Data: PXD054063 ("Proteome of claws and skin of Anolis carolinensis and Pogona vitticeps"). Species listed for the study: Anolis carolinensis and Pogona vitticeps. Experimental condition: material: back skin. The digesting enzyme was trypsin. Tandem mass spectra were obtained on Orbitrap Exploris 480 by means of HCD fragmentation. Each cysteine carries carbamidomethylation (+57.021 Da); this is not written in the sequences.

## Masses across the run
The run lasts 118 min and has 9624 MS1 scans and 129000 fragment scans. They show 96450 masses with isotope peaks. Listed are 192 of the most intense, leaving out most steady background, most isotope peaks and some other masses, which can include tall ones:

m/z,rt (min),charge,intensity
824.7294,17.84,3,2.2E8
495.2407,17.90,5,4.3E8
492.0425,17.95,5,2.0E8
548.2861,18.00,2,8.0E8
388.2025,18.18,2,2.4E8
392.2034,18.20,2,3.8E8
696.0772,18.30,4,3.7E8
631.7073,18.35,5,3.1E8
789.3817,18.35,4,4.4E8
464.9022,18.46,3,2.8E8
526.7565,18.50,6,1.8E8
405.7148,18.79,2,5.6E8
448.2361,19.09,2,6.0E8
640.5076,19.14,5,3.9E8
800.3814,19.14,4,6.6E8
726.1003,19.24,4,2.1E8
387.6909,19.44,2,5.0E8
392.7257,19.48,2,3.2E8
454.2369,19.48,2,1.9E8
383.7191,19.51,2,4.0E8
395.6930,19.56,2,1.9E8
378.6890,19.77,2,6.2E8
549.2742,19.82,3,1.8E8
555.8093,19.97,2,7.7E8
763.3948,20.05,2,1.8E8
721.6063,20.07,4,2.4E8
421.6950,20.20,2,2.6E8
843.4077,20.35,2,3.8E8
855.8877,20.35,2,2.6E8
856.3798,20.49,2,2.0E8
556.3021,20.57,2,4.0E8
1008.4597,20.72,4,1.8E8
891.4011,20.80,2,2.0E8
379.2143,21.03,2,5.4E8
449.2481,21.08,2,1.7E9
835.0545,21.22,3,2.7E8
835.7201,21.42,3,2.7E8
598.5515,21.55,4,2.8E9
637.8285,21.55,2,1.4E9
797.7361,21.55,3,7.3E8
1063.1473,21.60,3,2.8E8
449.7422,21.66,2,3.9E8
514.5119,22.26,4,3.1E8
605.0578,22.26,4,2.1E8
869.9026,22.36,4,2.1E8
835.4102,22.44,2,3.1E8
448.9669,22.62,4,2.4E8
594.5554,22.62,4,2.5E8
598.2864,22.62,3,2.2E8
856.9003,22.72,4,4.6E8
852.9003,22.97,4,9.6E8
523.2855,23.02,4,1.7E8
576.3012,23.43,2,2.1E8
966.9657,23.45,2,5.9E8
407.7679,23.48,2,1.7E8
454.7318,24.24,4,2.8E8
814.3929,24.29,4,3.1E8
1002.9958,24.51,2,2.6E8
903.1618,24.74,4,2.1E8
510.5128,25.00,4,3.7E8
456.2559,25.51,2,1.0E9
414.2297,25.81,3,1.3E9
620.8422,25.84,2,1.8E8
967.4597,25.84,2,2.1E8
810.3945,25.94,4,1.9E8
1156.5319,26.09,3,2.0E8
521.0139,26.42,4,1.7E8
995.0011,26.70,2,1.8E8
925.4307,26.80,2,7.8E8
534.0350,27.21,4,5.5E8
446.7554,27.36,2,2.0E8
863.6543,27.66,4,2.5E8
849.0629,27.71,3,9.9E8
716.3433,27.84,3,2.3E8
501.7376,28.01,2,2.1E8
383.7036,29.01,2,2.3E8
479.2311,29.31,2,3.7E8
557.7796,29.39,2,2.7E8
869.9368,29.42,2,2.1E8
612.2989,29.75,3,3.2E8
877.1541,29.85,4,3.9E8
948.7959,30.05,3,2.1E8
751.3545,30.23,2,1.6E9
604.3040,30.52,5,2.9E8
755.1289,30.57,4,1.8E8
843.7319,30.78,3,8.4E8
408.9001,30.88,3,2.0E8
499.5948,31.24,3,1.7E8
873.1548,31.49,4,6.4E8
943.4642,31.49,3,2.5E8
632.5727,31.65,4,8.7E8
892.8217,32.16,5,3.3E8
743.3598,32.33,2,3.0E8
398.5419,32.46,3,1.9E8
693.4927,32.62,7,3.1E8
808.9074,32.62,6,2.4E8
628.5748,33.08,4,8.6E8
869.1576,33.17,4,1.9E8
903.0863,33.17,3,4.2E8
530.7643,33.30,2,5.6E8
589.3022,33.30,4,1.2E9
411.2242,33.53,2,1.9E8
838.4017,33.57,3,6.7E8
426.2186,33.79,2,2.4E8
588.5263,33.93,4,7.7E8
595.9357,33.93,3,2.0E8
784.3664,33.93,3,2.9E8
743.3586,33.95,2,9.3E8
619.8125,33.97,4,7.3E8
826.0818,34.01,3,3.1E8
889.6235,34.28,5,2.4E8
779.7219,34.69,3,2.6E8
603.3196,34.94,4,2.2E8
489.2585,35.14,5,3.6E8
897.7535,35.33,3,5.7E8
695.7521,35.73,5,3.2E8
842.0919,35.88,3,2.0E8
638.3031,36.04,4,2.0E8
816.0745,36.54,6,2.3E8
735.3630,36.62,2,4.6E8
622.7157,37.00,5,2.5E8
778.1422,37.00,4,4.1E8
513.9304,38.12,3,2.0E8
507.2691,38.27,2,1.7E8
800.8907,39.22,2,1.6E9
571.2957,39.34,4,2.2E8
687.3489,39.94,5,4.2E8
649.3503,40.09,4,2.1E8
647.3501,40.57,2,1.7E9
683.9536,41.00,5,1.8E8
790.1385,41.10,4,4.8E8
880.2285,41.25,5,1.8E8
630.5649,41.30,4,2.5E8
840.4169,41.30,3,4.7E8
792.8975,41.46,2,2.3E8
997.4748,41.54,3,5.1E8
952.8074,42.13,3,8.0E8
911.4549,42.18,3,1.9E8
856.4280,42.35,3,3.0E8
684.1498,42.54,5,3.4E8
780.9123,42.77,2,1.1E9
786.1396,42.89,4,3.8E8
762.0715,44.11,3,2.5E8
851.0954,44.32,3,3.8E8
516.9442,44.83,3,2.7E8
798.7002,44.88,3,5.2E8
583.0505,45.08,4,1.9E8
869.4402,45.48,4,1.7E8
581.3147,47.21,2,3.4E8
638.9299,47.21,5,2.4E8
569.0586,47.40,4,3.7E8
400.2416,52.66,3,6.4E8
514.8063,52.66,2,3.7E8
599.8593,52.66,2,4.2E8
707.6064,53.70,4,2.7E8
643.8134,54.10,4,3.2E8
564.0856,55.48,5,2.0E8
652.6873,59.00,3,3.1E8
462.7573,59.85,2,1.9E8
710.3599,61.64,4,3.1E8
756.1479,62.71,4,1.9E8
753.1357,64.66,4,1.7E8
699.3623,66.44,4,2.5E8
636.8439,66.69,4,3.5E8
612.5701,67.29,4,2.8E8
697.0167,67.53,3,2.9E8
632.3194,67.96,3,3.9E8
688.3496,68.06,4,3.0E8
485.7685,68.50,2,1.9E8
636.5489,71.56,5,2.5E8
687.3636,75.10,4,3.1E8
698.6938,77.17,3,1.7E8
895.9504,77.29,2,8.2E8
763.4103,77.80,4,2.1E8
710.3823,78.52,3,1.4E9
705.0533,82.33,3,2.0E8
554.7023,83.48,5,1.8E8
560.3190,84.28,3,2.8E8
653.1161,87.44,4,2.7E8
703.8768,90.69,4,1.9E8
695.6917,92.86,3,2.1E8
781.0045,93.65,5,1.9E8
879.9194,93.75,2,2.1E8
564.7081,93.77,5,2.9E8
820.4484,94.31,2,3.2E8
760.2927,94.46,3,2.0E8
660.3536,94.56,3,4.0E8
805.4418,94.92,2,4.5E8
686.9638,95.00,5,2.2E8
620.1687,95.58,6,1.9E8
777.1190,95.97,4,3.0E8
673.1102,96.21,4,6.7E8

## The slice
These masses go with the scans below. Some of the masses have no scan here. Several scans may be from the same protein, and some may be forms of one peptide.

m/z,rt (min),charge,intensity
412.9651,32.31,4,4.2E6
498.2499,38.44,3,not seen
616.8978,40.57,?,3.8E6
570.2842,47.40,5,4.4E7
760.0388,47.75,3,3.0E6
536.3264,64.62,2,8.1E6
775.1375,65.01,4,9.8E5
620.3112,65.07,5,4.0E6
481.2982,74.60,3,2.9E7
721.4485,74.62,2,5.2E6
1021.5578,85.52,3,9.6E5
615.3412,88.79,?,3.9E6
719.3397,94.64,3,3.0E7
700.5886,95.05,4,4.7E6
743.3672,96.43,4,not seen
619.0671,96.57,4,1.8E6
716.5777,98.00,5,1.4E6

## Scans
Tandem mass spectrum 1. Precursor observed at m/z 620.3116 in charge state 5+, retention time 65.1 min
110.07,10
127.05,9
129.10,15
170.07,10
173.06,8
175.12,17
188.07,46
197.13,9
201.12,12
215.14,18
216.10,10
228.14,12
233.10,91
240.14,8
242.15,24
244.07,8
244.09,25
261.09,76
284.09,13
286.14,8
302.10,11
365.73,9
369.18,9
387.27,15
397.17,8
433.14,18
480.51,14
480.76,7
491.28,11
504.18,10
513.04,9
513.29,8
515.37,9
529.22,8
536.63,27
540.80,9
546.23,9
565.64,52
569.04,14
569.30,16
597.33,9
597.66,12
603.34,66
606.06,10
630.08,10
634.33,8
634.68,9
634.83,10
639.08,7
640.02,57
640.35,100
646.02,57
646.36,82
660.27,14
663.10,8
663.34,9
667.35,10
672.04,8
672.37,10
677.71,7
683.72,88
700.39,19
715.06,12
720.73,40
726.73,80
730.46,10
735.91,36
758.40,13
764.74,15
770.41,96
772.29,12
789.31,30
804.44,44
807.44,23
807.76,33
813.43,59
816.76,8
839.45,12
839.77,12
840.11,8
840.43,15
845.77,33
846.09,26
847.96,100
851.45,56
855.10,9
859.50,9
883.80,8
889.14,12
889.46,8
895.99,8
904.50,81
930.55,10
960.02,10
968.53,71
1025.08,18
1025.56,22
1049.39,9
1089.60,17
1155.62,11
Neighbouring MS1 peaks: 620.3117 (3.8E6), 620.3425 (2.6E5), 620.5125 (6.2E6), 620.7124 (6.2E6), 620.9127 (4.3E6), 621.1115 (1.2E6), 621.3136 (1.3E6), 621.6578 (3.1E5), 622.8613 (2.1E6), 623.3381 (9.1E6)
Peak identities:
* 110.07 = immonium H
* 173.06 = internal GD
* 175.12 = y1
* 201.12 = internal LS
* 216.10 = internal SQ
* 228.14 = internal LN
* 233.10 = a2
* 242.15 = internal IQ
* 244.09 = internal NE
* 261.09 = b2
* 284.09 = internal EGD-H2O
* 286.14 = internal GDL
* 302.10 = internal EGD
* 365.73 = y6 2+
* 387.27 = y3
* 433.14 = b4
* 504.18 = internal NEME
* 515.37 = y4
* 536.63 = y14 3+
* 546.23 = b5
* 565.64 = y15 3+
* 603.34 = y16 3+
* 646.02 = y17 3+
* 646.36 = y17 3+ 13C
* 660.27 = b6
* 683.72 = y18 3+
* 700.39 = y12 2+
* 726.73 = y19 3+
* 730.46 = y6
* 735.91 = y13 2+
* 770.41 = y20 3+
* 772.29 = b7-NH3
* 789.31 = b7
* 804.44 = y14 2+
* 813.43 = y21 3+
* 839.45 = y15-NH3 2+
* 847.96 = y15 2+
* 851.45 = y22 3+
* 859.50 = y7
* 889.14 = y23 3+
* 895.99 = y16-NH3 2+
* 904.50 = y16 2+
* 930.55 = y8
* 960.02 = y17-NH3 2+
* 968.53 = y17 2+
* 1025.08 = y18 2+
* 1049.39 = b9
* 1089.60 = y19 2+
Best candidate: MEGDLNEMEIQLSHANRQAAESQKLVR (99%)
Protein: LOW QUALITY PROTEIN: myosin-7B (MYH7B, A0ABM5G4M9)

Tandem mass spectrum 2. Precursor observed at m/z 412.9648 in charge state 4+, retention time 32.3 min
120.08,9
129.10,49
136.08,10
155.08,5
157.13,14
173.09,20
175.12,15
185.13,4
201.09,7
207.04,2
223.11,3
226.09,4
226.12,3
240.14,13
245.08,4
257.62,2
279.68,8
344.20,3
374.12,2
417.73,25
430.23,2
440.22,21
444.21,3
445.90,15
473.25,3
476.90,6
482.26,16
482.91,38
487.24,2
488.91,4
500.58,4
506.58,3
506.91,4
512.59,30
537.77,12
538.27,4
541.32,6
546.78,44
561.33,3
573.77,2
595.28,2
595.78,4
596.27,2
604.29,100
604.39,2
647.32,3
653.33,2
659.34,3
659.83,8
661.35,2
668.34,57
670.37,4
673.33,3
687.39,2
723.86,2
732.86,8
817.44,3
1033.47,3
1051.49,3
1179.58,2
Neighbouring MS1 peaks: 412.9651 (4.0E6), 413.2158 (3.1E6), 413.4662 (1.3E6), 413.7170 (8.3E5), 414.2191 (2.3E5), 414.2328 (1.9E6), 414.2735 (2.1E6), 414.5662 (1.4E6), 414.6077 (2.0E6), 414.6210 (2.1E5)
Peak identities:
* 120.08 = immonium F
* 157.13 = a2
* 173.09 = internal AE-CO
* 175.12 = y1
* 185.13 = b2
* 201.09 = internal AE
* 245.08 = internal DE
* 279.68 = y4 2+
* 344.20 = y5 2+
* 374.12 = internal DEE
* 417.73 = y6 2+
* 444.21 = internal AEKD
* 445.90 = y10 3+
* 473.25 = y7-H2O 2+
* 482.26 = y7 2+
* 488.91 = y11 3+
* 512.59 = y12 3+
* 537.77 = y8-H2O 2+
* 538.27 = y8-NH3 2+
* 541.32 = y4-NH3
* 546.78 = y8 2+
* 595.28 = y9-H2O 2+
* 595.78 = y9-NH3 2+
* 604.29 = y9 2+
* 659.34 = y10-H2O 2+
* 659.83 = y10-NH3 2+
* 668.34 = y10 2+
* 670.37 = y5-NH3
* 687.39 = y5
* 723.86 = y11-H2O 2+
* 732.86 = y11 2+
* 817.44 = y6-NH3
Best candidate: LAEKDEEFENLRR (99%)
Protein: LOW QUALITY PROTEIN: myosin-7B (MYH7B, A0ABM5G4M9)

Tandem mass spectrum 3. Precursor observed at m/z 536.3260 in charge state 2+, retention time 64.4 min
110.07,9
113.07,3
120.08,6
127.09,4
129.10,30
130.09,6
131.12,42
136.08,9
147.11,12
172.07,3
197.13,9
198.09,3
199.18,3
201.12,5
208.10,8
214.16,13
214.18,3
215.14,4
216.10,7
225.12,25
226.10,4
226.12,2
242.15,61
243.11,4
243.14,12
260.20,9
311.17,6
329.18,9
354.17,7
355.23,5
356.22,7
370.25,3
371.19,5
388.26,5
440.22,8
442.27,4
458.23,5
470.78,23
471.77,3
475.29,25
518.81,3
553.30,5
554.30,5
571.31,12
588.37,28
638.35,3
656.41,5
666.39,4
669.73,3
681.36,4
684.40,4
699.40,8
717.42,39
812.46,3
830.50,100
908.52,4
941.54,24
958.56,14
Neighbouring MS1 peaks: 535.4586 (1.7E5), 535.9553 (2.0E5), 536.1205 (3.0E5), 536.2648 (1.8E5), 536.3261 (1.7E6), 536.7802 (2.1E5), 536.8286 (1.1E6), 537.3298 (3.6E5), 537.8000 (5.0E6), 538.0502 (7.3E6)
Peak identities:
* 129.10 = y1-H2O
* 130.09 = y1-NH3
* 147.11 = y1
* 201.12 = internal LS
* 214.16 = a2
* 215.14 = internal LE-CO
* 216.10 = internal SQ
* 225.12 = b2-NH3
* 242.15 = b2
* 243.14 = internal LE
* 260.20 = y2
* 311.17 = internal LSQ-H2O
* 329.18 = internal LSQ
* 355.23 = b3
* 356.22 = internal LEL
* 388.26 = y3
* 442.27 = internal LSQI
* 458.23 = internal ELSQ
* 470.78 = y8-H2O 2+
* 475.29 = y4
* 588.37 = y5
* 666.39 = b6-H2O
* 684.40 = b6
* 699.40 = y6-H2O
* 717.42 = y6
* 812.46 = b7
* 830.50 = y7
* 908.52 = b8-NH3
* 941.54 = y8-NH3
* 958.56 = y8
Best candidate: IQLELSQIK (99%)
Protein: LOW QUALITY PROTEIN: myosin-7B (MYH7B, A0ABM5G4M9)

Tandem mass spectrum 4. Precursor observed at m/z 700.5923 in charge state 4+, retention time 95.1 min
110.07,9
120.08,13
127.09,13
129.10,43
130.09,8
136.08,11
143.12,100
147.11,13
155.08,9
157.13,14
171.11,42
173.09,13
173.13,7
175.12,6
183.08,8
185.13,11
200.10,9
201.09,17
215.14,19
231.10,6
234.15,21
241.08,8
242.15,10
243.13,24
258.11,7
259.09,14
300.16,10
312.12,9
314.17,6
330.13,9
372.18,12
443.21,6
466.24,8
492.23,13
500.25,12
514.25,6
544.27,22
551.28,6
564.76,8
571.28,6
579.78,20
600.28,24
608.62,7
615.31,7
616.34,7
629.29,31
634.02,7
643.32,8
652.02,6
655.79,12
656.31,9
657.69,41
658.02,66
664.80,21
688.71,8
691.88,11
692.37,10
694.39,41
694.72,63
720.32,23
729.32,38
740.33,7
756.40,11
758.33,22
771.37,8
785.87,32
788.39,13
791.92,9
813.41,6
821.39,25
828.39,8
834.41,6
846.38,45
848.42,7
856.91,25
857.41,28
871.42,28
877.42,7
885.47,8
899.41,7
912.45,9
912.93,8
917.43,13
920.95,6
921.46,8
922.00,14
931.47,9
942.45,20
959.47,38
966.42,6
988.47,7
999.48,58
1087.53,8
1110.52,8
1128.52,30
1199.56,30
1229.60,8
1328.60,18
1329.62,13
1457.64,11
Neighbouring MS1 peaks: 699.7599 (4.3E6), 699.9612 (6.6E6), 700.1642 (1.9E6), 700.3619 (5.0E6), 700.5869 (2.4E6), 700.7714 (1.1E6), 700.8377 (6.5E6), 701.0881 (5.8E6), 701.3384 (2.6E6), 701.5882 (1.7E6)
Peak identities:
* 110.07 = immonium H
* 129.10 = y1-H2O
* 130.09 = y1-NH3
* 143.12 = a2
* 147.11 = y1
* 157.13 = internal AL-CO
* 171.11 = b2
* 173.09 = y3-H2O 2+
* 183.08 = internal EA-H2O
* 185.13 = internal AL
* 200.10 = internal QA
* 201.09 = internal EA
* 215.14 = internal LE-CO
* 231.10 = internal EE-CO
* 234.15 = y2
* 241.08 = internal EE-H2O
* 242.15 = internal IQ
* 243.13 = internal LE
* 258.11 = internal AEG
* 259.09 = internal EE
* 300.16 = b3
* 312.12 = internal EEA-H2O
* 314.17 = internal ALE
* 330.13 = internal EEA
* 372.18 = internal LEE
* 443.21 = internal ALEE
* 492.23 = y4
* 500.25 = y9 2+
* 544.27 = b10 2+
* 564.76 = y10 2+
* 571.28 = b11-NH3 2+
* 579.78 = b11 2+
* 600.28 = y11 2+
* 615.31 = b12 2+
* 629.29 = y5
* 655.79 = y12-H2O 2+
* 664.80 = y12 2+
* 720.32 = y13-H2O 2+
* 729.32 = y13 2+
* 740.33 = y6-H2O
* 758.33 = y6
* 785.87 = y14 2+
* 821.39 = y15 2+
* 846.38 = b8
* 856.91 = y16 2+
* 857.41 = y16 2+ 13C
* 871.42 = y7
* 920.95 = y17 2+
* 931.47 = a9
* 942.45 = y8
* 959.47 = b9
* 999.48 = y9
* 1087.53 = b10
* 1110.52 = y10-H2O
* 1128.52 = y10
* 1199.56 = y11
* 1229.60 = b12
* 1328.60 = y12
* 1457.64 = y13
Best candidate: GLESEKSDIQAALEEAEGALEHEESK (99%)
Protein: LOW QUALITY PROTEIN: myosin-7B (MYH7B, A0ABM5G4M9)

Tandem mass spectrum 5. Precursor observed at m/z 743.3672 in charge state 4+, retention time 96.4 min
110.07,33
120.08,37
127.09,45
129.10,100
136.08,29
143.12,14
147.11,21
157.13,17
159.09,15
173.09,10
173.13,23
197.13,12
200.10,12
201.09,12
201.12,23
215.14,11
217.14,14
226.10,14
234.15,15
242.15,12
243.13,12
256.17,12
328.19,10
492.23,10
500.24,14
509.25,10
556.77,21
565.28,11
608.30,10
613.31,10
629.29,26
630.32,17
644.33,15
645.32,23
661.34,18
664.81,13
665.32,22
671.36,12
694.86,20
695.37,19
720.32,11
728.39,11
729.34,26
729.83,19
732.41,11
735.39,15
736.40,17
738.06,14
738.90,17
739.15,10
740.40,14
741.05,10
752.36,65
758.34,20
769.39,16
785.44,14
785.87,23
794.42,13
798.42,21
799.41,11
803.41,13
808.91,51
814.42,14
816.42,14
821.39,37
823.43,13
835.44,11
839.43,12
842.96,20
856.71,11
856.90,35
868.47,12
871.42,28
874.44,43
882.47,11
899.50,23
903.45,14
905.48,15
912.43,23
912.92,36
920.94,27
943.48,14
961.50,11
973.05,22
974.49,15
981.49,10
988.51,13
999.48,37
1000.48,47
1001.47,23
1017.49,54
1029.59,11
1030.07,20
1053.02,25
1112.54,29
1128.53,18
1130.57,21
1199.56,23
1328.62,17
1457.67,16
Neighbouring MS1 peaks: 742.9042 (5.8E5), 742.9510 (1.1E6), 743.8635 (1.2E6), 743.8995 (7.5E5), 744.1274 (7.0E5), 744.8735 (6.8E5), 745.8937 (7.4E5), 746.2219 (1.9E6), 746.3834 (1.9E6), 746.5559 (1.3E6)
Against scan 4, this peptide measures about 171.10 Da heavier. Shared peaks include scan 4's y12, y12 2+, y13, y13 2+, y14 2+, y15 2+, y16 2+ and y17 2+. Shifted by that mass: that scan's b8 to 1017.49 (b9 here), b9 to 1130.57 (b10 here).
Peak identities:
* 110.07 = immonium H
* 129.10 = y1-H2O
* 147.11 = y1
* 173.09 = y3-H2O 2+
* 234.15 = y2
* 242.15 = internal GAL
* 256.17 = internal AAL
* 492.23 = y4
* 500.24 = y9 2+
* 509.25 = b9 2+
* 629.29 = y5
* 644.33 = b6
* 664.81 = y12 2+
* 720.32 = y13-H2O 2+
* 729.34 = y13 2+
* 758.34 = y6
* 785.87 = y14 2+
* 798.42 = b7-NH3
* 821.39 = y15 2+
* 856.90 = y16 2+
* 871.42 = y7
* 912.43 = y17-NH3 2+
* 920.94 = y17 2+
* 999.48 = y9
* 1000.48 = b9-NH3
* 1017.49 = b9
* 1128.53 = y10
* 1130.57 = b10
* 1199.56 = y11
* 1328.62 = y12
* 1457.67 = y13
Best candidate: KGLESEK(carb)SDIQAALEEAEGALEHEESK (65%); alternatively K(carb)GLESEKSDIQAALEEAEGALEHEESK (20%)
Protein: LOW QUALITY PROTEIN: myosin-7B (MYH7B, A0ABM5G4M9)

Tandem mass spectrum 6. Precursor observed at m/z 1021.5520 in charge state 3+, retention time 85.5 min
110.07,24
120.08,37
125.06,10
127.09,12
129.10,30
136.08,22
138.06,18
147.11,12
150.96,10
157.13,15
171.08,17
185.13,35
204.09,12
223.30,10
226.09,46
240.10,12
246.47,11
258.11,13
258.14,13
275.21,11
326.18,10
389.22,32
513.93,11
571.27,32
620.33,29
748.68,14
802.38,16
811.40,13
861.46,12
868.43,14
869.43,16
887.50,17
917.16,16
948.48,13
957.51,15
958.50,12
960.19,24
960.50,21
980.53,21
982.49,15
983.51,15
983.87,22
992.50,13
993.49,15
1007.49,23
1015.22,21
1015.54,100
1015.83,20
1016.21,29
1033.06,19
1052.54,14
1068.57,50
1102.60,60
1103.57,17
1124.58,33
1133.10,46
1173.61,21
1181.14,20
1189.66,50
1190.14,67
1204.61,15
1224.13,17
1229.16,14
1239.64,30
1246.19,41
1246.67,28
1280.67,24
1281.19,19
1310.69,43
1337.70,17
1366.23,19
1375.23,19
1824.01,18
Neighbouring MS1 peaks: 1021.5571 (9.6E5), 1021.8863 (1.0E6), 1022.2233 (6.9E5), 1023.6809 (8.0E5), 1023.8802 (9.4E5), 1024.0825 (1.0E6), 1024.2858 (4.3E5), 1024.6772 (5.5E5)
Peak identities:
* 110.07 = immonium H
* 129.10 = y1-H2O
* 147.11 = y1
* 157.13 = a2
* 185.13 = b2
* 240.10 = internal EQ-H2O
* 258.11 = internal EQ
* 258.14 = y2-NH3
* 389.22 = y3
* 571.27 = b5
* 620.33 = y11 2+
* 887.50 = y8
* 980.53 = b17 2+
* 983.51 = y26 3+
* 1015.22 = parent-H2O 3+
* 1015.54 = y9
* 1033.06 = y18 2+
* 1068.57 = y19 2+
* 1102.60 = y10
* 1124.58 = y20-NH3 2+
* 1133.10 = y20 2+
* 1181.14 = y21-NH3 2+
* 1189.66 = y21 2+
* 1224.13 = b22 2+
* 1239.64 = y11
* 1246.19 = y22 2+
* 1280.67 = b23 2+
* 1310.69 = y23 2+
* 1366.23 = y24-NH3 2+
Best candidate: LAEQELLEATERVNLLHSQNTGLINQK selected as M+1 (99%)
Protein: LOW QUALITY PROTEIN: myosin-7B (MYH7B, A0ABM5G4M9)

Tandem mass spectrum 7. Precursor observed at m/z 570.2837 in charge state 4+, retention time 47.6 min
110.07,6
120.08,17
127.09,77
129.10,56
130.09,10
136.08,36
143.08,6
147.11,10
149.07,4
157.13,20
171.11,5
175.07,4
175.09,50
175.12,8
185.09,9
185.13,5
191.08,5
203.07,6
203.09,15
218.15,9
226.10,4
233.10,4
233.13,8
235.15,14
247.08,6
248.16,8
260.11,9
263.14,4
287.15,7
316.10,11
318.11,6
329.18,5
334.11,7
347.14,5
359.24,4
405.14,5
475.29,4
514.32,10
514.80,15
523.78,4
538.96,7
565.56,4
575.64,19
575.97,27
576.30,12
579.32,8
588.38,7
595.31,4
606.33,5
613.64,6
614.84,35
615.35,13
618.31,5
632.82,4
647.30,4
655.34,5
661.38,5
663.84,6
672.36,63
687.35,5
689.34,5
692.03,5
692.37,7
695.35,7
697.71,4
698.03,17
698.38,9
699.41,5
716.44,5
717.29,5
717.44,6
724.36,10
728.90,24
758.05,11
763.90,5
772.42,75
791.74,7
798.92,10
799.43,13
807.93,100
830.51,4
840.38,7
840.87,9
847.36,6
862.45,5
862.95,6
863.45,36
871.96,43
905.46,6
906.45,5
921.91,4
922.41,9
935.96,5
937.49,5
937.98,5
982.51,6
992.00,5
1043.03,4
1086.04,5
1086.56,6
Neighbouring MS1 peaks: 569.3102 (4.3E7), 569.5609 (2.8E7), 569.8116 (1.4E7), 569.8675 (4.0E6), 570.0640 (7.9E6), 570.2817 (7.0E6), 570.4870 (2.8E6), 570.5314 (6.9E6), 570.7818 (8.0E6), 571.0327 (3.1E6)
Peak identities:
* 157.13 = internal AI-CO
* 175.07 = internal DS-CO
* 175.09 = a2
* 175.12 = y1
* 185.13 = internal AI
* 203.07 = internal DS
* 203.09 = b2
* 247.08 = internal MD
* 260.11 = internal MQ
* 316.10 = internal MDS-H2O
* 318.11 = b3
* 329.18 = internal EAK
* 334.11 = internal MDS
* 347.14 = internal SMQ
* 359.24 = y3
* 405.14 = b4
* 514.80 = y9 2+
* 538.96 = y15 3+
* 579.32 = y10 2+
* 606.33 = y11-NH3 2+
* 614.84 = y11 2+
* 663.84 = y12-NH3 2+
* 672.36 = y12 2+
* 728.90 = y13 2+
* 763.90 = y14-NH3 2+
* 772.42 = y14 2+
* 798.92 = y15-H2O 2+
* 799.43 = y15-H2O 2+ 13C
* 807.93 = y15 2+
* 862.95 = y16-H2O 2+
* 863.45 = y16-NH3 2+
* 871.96 = y16 2+
* 937.49 = y17 2+
Best candidate: AMDSMQASLDAEAKARNEAIR (99%)
Protein: LOW QUALITY PROTEIN: myosin-7B (MYH7B, A0ABM5G4M9)

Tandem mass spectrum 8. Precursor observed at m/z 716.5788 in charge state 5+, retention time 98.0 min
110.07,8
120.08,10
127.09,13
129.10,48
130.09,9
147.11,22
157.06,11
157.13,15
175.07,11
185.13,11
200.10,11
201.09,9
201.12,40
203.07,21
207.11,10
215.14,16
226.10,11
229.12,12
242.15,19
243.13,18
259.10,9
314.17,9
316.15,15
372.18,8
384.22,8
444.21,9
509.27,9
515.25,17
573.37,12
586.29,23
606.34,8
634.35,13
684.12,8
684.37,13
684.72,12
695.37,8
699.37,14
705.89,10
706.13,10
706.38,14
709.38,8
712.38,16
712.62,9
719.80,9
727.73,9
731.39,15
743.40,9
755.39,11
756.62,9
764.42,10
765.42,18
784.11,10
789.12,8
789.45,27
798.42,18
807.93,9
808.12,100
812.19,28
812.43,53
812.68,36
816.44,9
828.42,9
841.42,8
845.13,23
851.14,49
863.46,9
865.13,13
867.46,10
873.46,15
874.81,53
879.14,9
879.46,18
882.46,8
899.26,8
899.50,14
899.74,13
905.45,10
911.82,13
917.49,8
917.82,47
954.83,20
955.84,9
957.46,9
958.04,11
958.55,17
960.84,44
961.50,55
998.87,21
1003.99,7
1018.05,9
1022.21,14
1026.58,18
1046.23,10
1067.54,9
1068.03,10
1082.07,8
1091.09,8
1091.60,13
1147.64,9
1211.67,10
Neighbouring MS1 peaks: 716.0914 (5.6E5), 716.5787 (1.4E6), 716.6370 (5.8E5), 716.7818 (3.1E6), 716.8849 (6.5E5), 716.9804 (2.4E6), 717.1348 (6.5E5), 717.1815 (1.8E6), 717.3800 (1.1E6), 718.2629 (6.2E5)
Peak identities:
* 110.07 = immonium H
* 129.10 = y1-H2O
* 130.09 = y1-NH3
* 147.11 = y1
* 175.07 = a2
* 203.07 = b2
* 242.15 = internal GAL
* 314.17 = internal ALE
* 316.15 = b3
* 372.18 = internal LEE
* 384.22 = internal IQAA
* 444.21 = b4
* 515.25 = b5
* 586.29 = b6
* 684.72 = y17 3+
* 699.37 = b7
* 727.73 = y18 3+
* 765.42 = y19 3+
* 789.12 = y20 3+
* 808.12 = y21 3+
* 828.42 = b8
* 851.14 = y22 3+
* 874.81 = y23 3+
* 917.82 = y24 3+
* 954.83 = b26 3+
* 957.46 = b9
* 958.04 = y16 2+
* 958.55 = y8
* 960.84 = y25 3+
* 1018.05 = y17-NH3 2+
* 1022.21 = y27 3+
* 1026.58 = y17 2+
* 1091.09 = y18 2+
* 1091.60 = y18 2+ 13C
* 1147.64 = y19 2+
* 1211.67 = y21 2+
Best candidate: SDIQAALEEAEGALEHEESKTLRIQLELSQIK (99%)
Protein: LOW QUALITY PROTEIN: myosin-7B (MYH7B, A0ABM5G4M9)

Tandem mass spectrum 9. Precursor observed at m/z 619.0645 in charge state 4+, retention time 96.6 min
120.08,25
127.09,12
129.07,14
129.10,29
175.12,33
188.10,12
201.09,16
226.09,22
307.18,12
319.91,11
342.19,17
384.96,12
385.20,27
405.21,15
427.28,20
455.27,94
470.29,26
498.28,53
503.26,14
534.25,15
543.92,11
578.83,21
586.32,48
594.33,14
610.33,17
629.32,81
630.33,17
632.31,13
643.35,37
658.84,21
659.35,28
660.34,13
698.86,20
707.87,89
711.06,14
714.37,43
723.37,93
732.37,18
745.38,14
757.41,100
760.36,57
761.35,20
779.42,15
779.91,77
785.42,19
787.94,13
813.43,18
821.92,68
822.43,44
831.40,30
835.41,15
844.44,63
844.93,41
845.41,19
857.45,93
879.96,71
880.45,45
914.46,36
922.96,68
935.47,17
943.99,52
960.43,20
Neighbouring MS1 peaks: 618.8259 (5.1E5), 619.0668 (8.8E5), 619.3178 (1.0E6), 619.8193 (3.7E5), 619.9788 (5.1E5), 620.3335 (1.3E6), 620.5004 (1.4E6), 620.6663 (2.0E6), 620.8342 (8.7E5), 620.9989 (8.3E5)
Peak identities:
* 175.12 = y1
* 201.09 = internal AE
* 385.20 = b3
* 470.29 = a4
* 498.28 = b4
* 503.26 = y4
* 578.83 = y10 2+
* 629.32 = b5
* 632.31 = y5
* 643.35 = y11 2+
* 698.86 = y12-H2O 2+
* 707.87 = y12 2+
* 745.38 = y6
* 757.41 = y13 2+
* 760.36 = b6
* 821.92 = y14 2+
* 831.40 = b7
* 857.45 = y15 2+
* 914.46 = y16-NH3 2+
* 922.96 = y16 2+
* 960.43 = b8
Best candidate: RNNLMMAEVEELRAALEQAER (99%)
Protein: LOW QUALITY PROTEIN: myosin-7B (MYH7B, A0ABM5G4M9)

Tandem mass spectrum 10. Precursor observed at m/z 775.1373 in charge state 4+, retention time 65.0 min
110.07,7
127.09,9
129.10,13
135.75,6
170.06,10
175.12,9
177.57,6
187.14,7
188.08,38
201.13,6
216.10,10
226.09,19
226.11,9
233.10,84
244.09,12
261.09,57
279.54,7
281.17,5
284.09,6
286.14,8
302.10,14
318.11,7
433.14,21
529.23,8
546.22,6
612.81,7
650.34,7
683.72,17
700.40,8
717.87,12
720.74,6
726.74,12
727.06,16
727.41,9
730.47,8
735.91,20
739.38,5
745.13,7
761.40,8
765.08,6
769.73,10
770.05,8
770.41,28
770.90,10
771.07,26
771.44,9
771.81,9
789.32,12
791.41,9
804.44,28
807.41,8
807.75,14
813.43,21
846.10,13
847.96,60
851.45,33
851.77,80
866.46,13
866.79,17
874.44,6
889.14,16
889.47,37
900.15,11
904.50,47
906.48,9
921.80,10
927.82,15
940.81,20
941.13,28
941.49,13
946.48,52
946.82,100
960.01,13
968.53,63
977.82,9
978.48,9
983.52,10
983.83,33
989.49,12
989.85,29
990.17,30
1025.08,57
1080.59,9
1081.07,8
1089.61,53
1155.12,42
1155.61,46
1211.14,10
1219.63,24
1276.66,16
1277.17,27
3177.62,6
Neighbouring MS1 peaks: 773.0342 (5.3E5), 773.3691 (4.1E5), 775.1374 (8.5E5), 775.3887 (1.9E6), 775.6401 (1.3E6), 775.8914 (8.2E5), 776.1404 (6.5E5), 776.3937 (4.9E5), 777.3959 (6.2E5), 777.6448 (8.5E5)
Same neutral mass as scan 1, in a different charge state and at about the same time. The peaks in common include scan 1's y18 2+, y18 3+, y19 2+, y19 3+, y20 3+, y21 3+, y22 3+ and y23 3+.
Peak identities:
* 110.07 = immonium H
* 175.12 = y1
* 201.13 = internal LS
* 216.10 = internal SQ
* 233.10 = a2
* 244.09 = internal NE
* 261.09 = b2
* 284.09 = internal EGD-H2O
* 286.14 = internal GDL
* 302.10 = internal EGD
* 318.11 = b3
* 433.14 = b4
* 546.22 = b5
* 683.72 = y18 3+
* 700.40 = y12 2+
* 726.74 = y19 3+
* 727.41 = y13-NH3 2+
* 730.47 = y6
* 735.91 = y13 2+
* 770.41 = y20 3+
* 789.32 = b7
* 804.44 = y14 2+
* 813.43 = y21 3+
* 847.96 = y15 2+
* 851.45 = y22 3+
* 889.14 = y23 3+
* 889.47 = y23 3+ 13C
* 904.50 = y16 2+
* 946.48 = y25 3+
* 946.82 = y25 3+ 13C
* 960.01 = y17-NH3 2+
* 968.53 = y17 2+
* 989.49 = y26 3+
* 1025.08 = y18 2+
* 1080.59 = y19-H2O 2+
* 1081.07 = y19-NH3 2+
* 1089.61 = y19 2+
* 1155.12 = y20 2+
* 1219.63 = y21 2+
* 1276.66 = y22 2+
Best candidate: MEGDLNEMEIQLSHANRQAAESQKLVR (99%)
Protein: LOW QUALITY PROTEIN: myosin-7B (MYH7B, A0ABM5G4M9)

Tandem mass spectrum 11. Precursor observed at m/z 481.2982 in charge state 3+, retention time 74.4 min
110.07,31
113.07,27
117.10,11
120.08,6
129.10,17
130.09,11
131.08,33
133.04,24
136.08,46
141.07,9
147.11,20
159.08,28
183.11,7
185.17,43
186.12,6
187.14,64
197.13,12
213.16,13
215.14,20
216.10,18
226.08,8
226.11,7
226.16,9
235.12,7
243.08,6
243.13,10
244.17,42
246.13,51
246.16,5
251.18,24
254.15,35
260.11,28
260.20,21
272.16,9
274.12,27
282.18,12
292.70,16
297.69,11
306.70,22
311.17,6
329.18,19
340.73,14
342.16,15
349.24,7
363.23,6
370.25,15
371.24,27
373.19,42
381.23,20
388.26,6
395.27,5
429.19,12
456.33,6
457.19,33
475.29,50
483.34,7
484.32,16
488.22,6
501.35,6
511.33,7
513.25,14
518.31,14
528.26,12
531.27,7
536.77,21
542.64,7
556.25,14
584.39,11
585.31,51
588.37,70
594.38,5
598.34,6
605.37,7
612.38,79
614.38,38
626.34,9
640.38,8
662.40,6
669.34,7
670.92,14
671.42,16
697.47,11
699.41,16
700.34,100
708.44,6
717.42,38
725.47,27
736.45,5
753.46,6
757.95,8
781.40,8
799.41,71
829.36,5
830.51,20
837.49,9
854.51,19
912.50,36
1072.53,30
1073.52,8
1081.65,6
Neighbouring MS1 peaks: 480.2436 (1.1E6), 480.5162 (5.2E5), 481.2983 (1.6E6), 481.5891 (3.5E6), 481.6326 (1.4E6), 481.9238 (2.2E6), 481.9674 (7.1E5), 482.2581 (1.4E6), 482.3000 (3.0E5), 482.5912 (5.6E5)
Relative to scan 3, the neutral mass is about 370.24 Da heavier. The peaks in common include scan 3's y1, y2, y3, y4, y5 and y6. Moved by the same mass: that scan's b2 to 612.38 (b5 here), b3 to 725.47 (b6 here).
Peak identities:
* 129.10 = y1-H2O
* 130.09 = y1-NH3
* 147.11 = y1
* 186.12 = b3 2+
* 187.14 = a2
* 197.13 = b2-H2O
* 215.14 = b2
* 260.20 = y2
* 297.69 = b5-H2O 2+
* 306.70 = b5 2+
* 311.17 = internal LSQ-H2O
* 329.18 = internal LSQ
* 388.26 = y3
* 456.33 = a4
* 475.29 = y4
* 484.32 = b4
* 511.33 = internal LRIQ
* 584.39 = a5
* 588.37 = y5
* 594.38 = b5-H2O
* 605.37 = y10-H2O 2+
* 612.38 = b5
* 614.38 = y10 2+
* 662.40 = y11-NH3 2+
* 670.92 = y11 2+
* 671.42 = y11 2+ 13C
* 697.47 = a6
* 699.41 = y6-H2O
* 708.44 = b6-NH3
* 717.42 = y6
* 725.47 = b6
* 837.49 = b7-NH3
* 854.51 = b7
Best candidate: TLRIQLELSQIK (99%)
Protein: LOW QUALITY PROTEIN: myosin-7B (MYH7B, A0ABM5G4M9)

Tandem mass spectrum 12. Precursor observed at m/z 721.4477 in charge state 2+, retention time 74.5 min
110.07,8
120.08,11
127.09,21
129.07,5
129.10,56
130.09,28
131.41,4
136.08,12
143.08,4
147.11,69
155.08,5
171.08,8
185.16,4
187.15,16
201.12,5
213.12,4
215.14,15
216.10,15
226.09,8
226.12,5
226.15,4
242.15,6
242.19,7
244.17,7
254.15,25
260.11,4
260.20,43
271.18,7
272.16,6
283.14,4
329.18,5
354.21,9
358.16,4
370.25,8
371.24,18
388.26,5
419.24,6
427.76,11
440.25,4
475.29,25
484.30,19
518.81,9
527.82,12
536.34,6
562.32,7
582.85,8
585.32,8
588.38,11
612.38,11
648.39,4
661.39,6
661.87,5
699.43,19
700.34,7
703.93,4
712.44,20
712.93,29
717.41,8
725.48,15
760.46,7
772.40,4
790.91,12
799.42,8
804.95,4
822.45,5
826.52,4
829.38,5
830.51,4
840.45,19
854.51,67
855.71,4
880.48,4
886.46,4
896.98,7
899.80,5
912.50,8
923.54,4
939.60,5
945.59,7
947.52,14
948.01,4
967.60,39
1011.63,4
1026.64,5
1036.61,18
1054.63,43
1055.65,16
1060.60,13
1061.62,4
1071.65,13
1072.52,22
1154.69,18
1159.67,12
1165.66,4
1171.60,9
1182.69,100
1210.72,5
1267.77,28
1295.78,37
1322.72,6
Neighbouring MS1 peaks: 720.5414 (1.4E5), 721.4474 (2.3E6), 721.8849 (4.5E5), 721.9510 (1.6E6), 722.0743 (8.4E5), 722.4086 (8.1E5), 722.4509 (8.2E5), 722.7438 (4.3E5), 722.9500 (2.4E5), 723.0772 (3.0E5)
Same neutral mass as scan 11, in a different charge state and at about the same time. Recurring here: that scan's b6, b7, y1, y2, y3, y4, y5 and y6.
Peak identities:
* 129.10 = y1-H2O
* 130.09 = y1-NH3
* 147.11 = y1
* 187.15 = a2
* 201.12 = internal LS
* 215.14 = b2
* 216.10 = internal SQ
* 242.15 = internal IQ
* 242.19 = y2-H2O
* 260.20 = y2
* 329.18 = internal LSQ
* 354.21 = b3-NH3
* 370.25 = y3-H2O
* 371.24 = b3
* 388.26 = y3
* 419.24 = b7-NH3 2+
* 427.76 = b7 2+
* 475.29 = y4
* 484.30 = b8 2+
* 518.81 = b9-H2O 2+
* 527.82 = b9 2+
* 582.85 = b10-H2O 2+
* 588.38 = y5
* 612.38 = b5
* 648.39 = b11 2+
* 712.44 = parent-H2O 2+
* 712.93 = parent-NH3 2+
* 717.41 = y6
* 725.48 = b6
* 830.51 = y7
* 854.51 = b7
* 939.60 = a8
* 967.60 = b8
* 1026.64 = a9
* 1036.61 = b9-H2O
* 1054.63 = b9
* 1071.65 = y9
* 1154.69 = a10
* 1165.66 = b10-NH3
* 1182.69 = b10
* 1210.72 = y10-NH3
* 1267.77 = a11
* 1295.78 = b11
Best candidate: TLRIQLELSQIK (99%)
Protein: LOW QUALITY PROTEIN: myosin-7B (MYH7B, A0ABM5G4M9)

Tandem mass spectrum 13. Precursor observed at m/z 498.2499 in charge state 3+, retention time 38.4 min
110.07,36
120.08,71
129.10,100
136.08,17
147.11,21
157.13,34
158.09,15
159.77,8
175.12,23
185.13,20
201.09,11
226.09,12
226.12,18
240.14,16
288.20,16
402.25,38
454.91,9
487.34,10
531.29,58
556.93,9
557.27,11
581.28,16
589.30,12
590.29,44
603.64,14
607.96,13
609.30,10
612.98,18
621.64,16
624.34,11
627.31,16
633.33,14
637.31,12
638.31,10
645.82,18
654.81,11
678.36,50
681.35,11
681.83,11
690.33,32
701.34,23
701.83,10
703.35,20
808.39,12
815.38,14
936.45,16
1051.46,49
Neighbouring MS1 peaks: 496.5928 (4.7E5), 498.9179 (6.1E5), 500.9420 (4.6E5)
Against scan 2, the neutral mass is about 156.10 Da lighter. Shared peaks include scan 2's b2 and y1. Moved by the same mass, divided by the ion's charge: scan 2's y5 to 531.29 (y4 here), y10 2+ to 590.29 (y9 2+ here), y11 2+ to 654.81 (y10 2+ here).
Peak identities:
* 120.08 = immonium F
* 157.13 = a2
* 158.09 = y1-NH3
* 175.12 = y1
* 185.13 = b2
* 201.09 = internal AE
* 288.20 = y2
* 402.25 = y3
* 531.29 = y4
* 581.28 = y9-H2O 2+
* 590.29 = y9 2+
* 654.81 = y10 2+
* 678.36 = y5
* 690.33 = y11 2+
* 815.38 = b7
* 936.45 = y7
Best candidate: LAEKDEEFENLR (99%)
Protein: LOW QUALITY PROTEIN: myosin-7B (MYH7B, A0ABM5G4M9)

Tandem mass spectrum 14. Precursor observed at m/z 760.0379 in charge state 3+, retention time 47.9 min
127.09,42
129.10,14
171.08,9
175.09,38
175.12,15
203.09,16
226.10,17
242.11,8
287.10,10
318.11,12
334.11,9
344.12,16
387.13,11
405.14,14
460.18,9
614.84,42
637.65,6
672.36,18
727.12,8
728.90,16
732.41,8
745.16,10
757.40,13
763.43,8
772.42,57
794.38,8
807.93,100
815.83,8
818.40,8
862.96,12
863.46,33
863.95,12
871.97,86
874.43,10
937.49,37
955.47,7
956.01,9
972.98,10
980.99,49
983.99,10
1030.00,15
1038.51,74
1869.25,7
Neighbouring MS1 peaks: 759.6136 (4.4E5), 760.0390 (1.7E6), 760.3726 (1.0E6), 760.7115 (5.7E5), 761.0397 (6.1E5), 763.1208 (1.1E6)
Same neutral mass as scan 7, at another charge and at about the same time. Shared peaks include that scan's y1, y11 2+, y12 2+, y13 2+, y14 2+, y15 2+, y16 2+ and y17 2+.
Peak identities:
* 175.09 = a2
* 175.12 = y1
* 203.09 = b2
* 318.11 = b3
* 334.11 = internal MDS
* 387.13 = b4-H2O
* 405.14 = b4
* 614.84 = y11 2+
* 672.36 = y12 2+
* 728.90 = y13 2+
* 772.42 = y14 2+
* 807.93 = y15 2+
* 862.96 = y16-H2O 2+
* 871.97 = y16 2+
* 937.49 = y17 2+
* 980.99 = y18 2+
* 1030.00 = y19-NH3 2+
* 1038.51 = y19 2+
Best candidate: AMDSMQASLDAEAKARNEAIR (99%)
Protein: LOW QUALITY PROTEIN: myosin-7B (MYH7B, A0ABM5G4M9)

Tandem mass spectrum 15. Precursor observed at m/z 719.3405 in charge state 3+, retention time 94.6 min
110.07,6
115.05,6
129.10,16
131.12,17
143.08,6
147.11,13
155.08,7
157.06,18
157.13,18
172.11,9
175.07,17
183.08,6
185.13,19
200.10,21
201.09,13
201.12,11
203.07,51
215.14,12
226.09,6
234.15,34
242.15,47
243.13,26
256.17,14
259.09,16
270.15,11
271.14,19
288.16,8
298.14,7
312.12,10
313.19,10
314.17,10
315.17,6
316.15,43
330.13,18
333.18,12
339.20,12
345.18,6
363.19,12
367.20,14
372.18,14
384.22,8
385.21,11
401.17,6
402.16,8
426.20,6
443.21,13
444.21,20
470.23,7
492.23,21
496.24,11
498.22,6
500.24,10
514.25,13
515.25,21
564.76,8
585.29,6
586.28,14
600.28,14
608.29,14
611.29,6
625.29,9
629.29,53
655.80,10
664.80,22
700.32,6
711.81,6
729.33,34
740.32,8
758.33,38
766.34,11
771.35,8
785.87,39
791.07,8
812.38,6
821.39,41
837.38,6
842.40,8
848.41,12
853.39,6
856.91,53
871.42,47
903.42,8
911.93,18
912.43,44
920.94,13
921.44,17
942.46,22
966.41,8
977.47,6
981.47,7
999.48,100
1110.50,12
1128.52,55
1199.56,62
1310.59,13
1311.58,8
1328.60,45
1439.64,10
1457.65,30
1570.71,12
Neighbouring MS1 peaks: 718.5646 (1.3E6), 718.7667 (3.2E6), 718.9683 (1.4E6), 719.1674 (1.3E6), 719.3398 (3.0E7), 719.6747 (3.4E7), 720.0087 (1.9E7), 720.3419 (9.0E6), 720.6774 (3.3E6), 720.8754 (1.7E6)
Against scan 4, this peptide measures about 643.34 Da lighter. Recurring here: that scan's y12, y12 2+, y13, y13 2+, y14 2+, y15 2+, y16 2+ and y17 2+.
Peak identities:
* 110.07 = immonium H
* 129.10 = y1-H2O
* 143.08 = internal AA
* 147.11 = y1
* 157.13 = internal AL-CO
* 172.11 = internal QA-CO
* 175.07 = a2
* 183.08 = internal EA-H2O
* 185.13 = internal AL
* 200.10 = internal QA
* 201.09 = internal EA
* 203.07 = b2
* 215.14 = internal LE-CO
* 234.15 = y2
* 242.15 = internal IQ
* 243.13 = internal LE
* 256.17 = internal AAL
* 259.09 = internal EE
* 271.14 = internal QAA
* 288.16 = a3
* 298.14 = b3-H2O
* 312.12 = internal EEA-H2O
* 313.19 = internal IQA
* 314.17 = internal ALE
* 316.15 = b3
* 330.13 = internal EEA
* 345.18 = y3-H2O
* 363.19 = y3
* 372.18 = internal LEE
* 384.22 = internal IQAA
* 385.21 = internal AALE
* 426.20 = b4-H2O
* 443.21 = internal ALEE
* 444.21 = b4
* 492.23 = y4
* 498.22 = b5-NH3
* 500.24 = y9 2+
* 515.25 = b5
* 564.76 = y10 2+
* 586.28 = b6
* 600.28 = y11 2+
* 611.29 = y5-H2O
* 629.29 = y5
* 655.80 = y12-H2O 2+
* 664.80 = y12 2+
* 729.33 = y13 2+
* 740.32 = y6-H2O
* 758.33 = y6
* 785.87 = y14 2+
* 812.38 = y15-H2O 2+
* 821.39 = y15 2+
* 856.91 = y16 2+
* 871.42 = y7
* 911.93 = y17-H2O 2+
* 912.43 = y17-NH3 2+
* 920.94 = y17 2+
* 921.44 = y17 2+ 13C
* 942.46 = y8
* 977.47 = y18 2+
* 981.47 = y9-H2O
* 999.48 = y9
* 1128.52 = y10
* 1199.56 = y11
* 1310.59 = y12-H2O
* 1311.58 = y12-NH3
* 1328.60 = y12
* 1439.64 = y13-H2O
* 1457.65 = y13
* 1570.71 = y14
Best candidate: SDIQAALEEAEGALEHEESK (99%)
Protein: LOW QUALITY PROTEIN: myosin-7B (MYH7B, A0ABM5G4M9)

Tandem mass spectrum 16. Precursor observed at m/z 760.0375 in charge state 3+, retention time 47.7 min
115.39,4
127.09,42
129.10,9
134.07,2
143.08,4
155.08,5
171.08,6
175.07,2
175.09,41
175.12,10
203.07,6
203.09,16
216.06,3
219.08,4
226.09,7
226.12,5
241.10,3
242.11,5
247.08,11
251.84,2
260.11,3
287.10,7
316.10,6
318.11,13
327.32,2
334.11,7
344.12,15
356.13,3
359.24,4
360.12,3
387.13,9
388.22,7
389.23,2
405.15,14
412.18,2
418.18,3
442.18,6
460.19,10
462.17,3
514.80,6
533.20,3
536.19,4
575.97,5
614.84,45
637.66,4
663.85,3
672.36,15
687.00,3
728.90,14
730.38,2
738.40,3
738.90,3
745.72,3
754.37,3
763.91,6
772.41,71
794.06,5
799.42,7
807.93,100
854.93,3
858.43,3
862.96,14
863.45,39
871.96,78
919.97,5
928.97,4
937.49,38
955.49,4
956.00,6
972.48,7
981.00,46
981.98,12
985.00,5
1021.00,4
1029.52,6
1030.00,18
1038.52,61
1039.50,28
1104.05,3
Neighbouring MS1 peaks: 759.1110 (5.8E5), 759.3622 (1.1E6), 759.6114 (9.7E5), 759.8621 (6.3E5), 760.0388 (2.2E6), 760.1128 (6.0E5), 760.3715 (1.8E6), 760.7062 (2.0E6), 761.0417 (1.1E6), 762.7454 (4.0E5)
Same precursor as scan 14 and at about the same time. Shared peaks include scan 14's y12 2+, y13 2+, y14 2+, y15 2+, y16 2+, y17 2+, y18 2+ and y19 2+.
Peak identities:
* 175.07 = internal DS-CO
* 175.09 = a2
* 175.12 = y1
* 203.07 = internal DS
* 203.09 = b2
* 219.08 = internal SM
* 247.08 = internal MD
* 260.11 = internal MQ
* 316.10 = internal MDS-H2O
* 318.11 = b3
* 334.11 = internal MDS
* 359.24 = y3
* 387.13 = b4-H2O
* 405.15 = b4
* 418.18 = internal SMQA
* 514.80 = y9 2+
* 536.19 = b5
* 614.84 = y11 2+
* 663.85 = y12-NH3 2+
* 672.36 = y12 2+
* 728.90 = y13 2+
* 754.37 = parent-NH3 3+
* 763.91 = y14-NH3 2+
* 772.41 = y14 2+
* 799.42 = y15-NH3 2+
* 807.93 = y15 2+
* 862.96 = y16-H2O 2+
* 863.45 = y16-NH3 2+
* 871.96 = y16 2+
* 928.97 = y17-NH3 2+
* 937.49 = y17 2+
* 972.48 = y18-NH3 2+
* 981.00 = y18 2+
* 1029.52 = y19-H2O 2+
* 1030.00 = y19-NH3 2+
* 1038.52 = y19 2+
* 1104.05 = y20 2+
Best candidate: AMDSMQASLDAEAKARNEAIR (99%)
Protein: LOW QUALITY PROTEIN: myosin-7B (MYH7B, A0ABM5G4M9)

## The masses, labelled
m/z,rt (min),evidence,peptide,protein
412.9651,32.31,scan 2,LAEKDEEFENLRR,MYH7B
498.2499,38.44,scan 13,LAEKDEEFENLR,MYH7B
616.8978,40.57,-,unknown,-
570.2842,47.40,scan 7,AMDSMQASLDAEAKARNEAIR,MYH7B
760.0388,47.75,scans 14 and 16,AMDSMQASLDAEAKARNEAIR,MYH7B
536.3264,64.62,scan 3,IQLELSQIK,MYH7B
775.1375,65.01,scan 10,MEGDLNEMEIQLSHANRQAAESQKLVR,MYH7B
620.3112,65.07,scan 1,MEGDLNEMEIQLSHANRQAAESQKLVR,MYH7B
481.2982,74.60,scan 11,TLRIQLELSQIK,MYH7B
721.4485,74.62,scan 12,TLRIQLELSQIK,MYH7B
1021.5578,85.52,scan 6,LAEQELLEATERVNLLHSQNTGLINQK selected as M+1,MYH7B
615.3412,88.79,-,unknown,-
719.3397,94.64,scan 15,SDIQAALEEAEGALEHEESK,MYH7B
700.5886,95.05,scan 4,GLESEKSDIQAALEEAEGALEHEESK,MYH7B
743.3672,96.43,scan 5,KGLESEK(carb)SDIQAALEEAEGALEHEESK (site uncertain),MYH7B
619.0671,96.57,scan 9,RNNLMMAEVEELRAALEQAER,MYH7B
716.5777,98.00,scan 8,SDIQAALEEAEGALEHEESKTLRIQLELSQIK,MYH7B

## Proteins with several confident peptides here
- Scans 1, 2, 3, 4, 5, 6, 7, 8, 9, 10, 11, 12, 13, 14, 15 and 16: 12 peptides of LOW QUALITY PROTEIN: myosin-7B (MYH7B, A0ABM5G4M9). These scans cover residues 1544-1582, 1589-1601, 1606-1626, 1631-1657, 1690-1710 and 1714-1740 of its 1947 residues.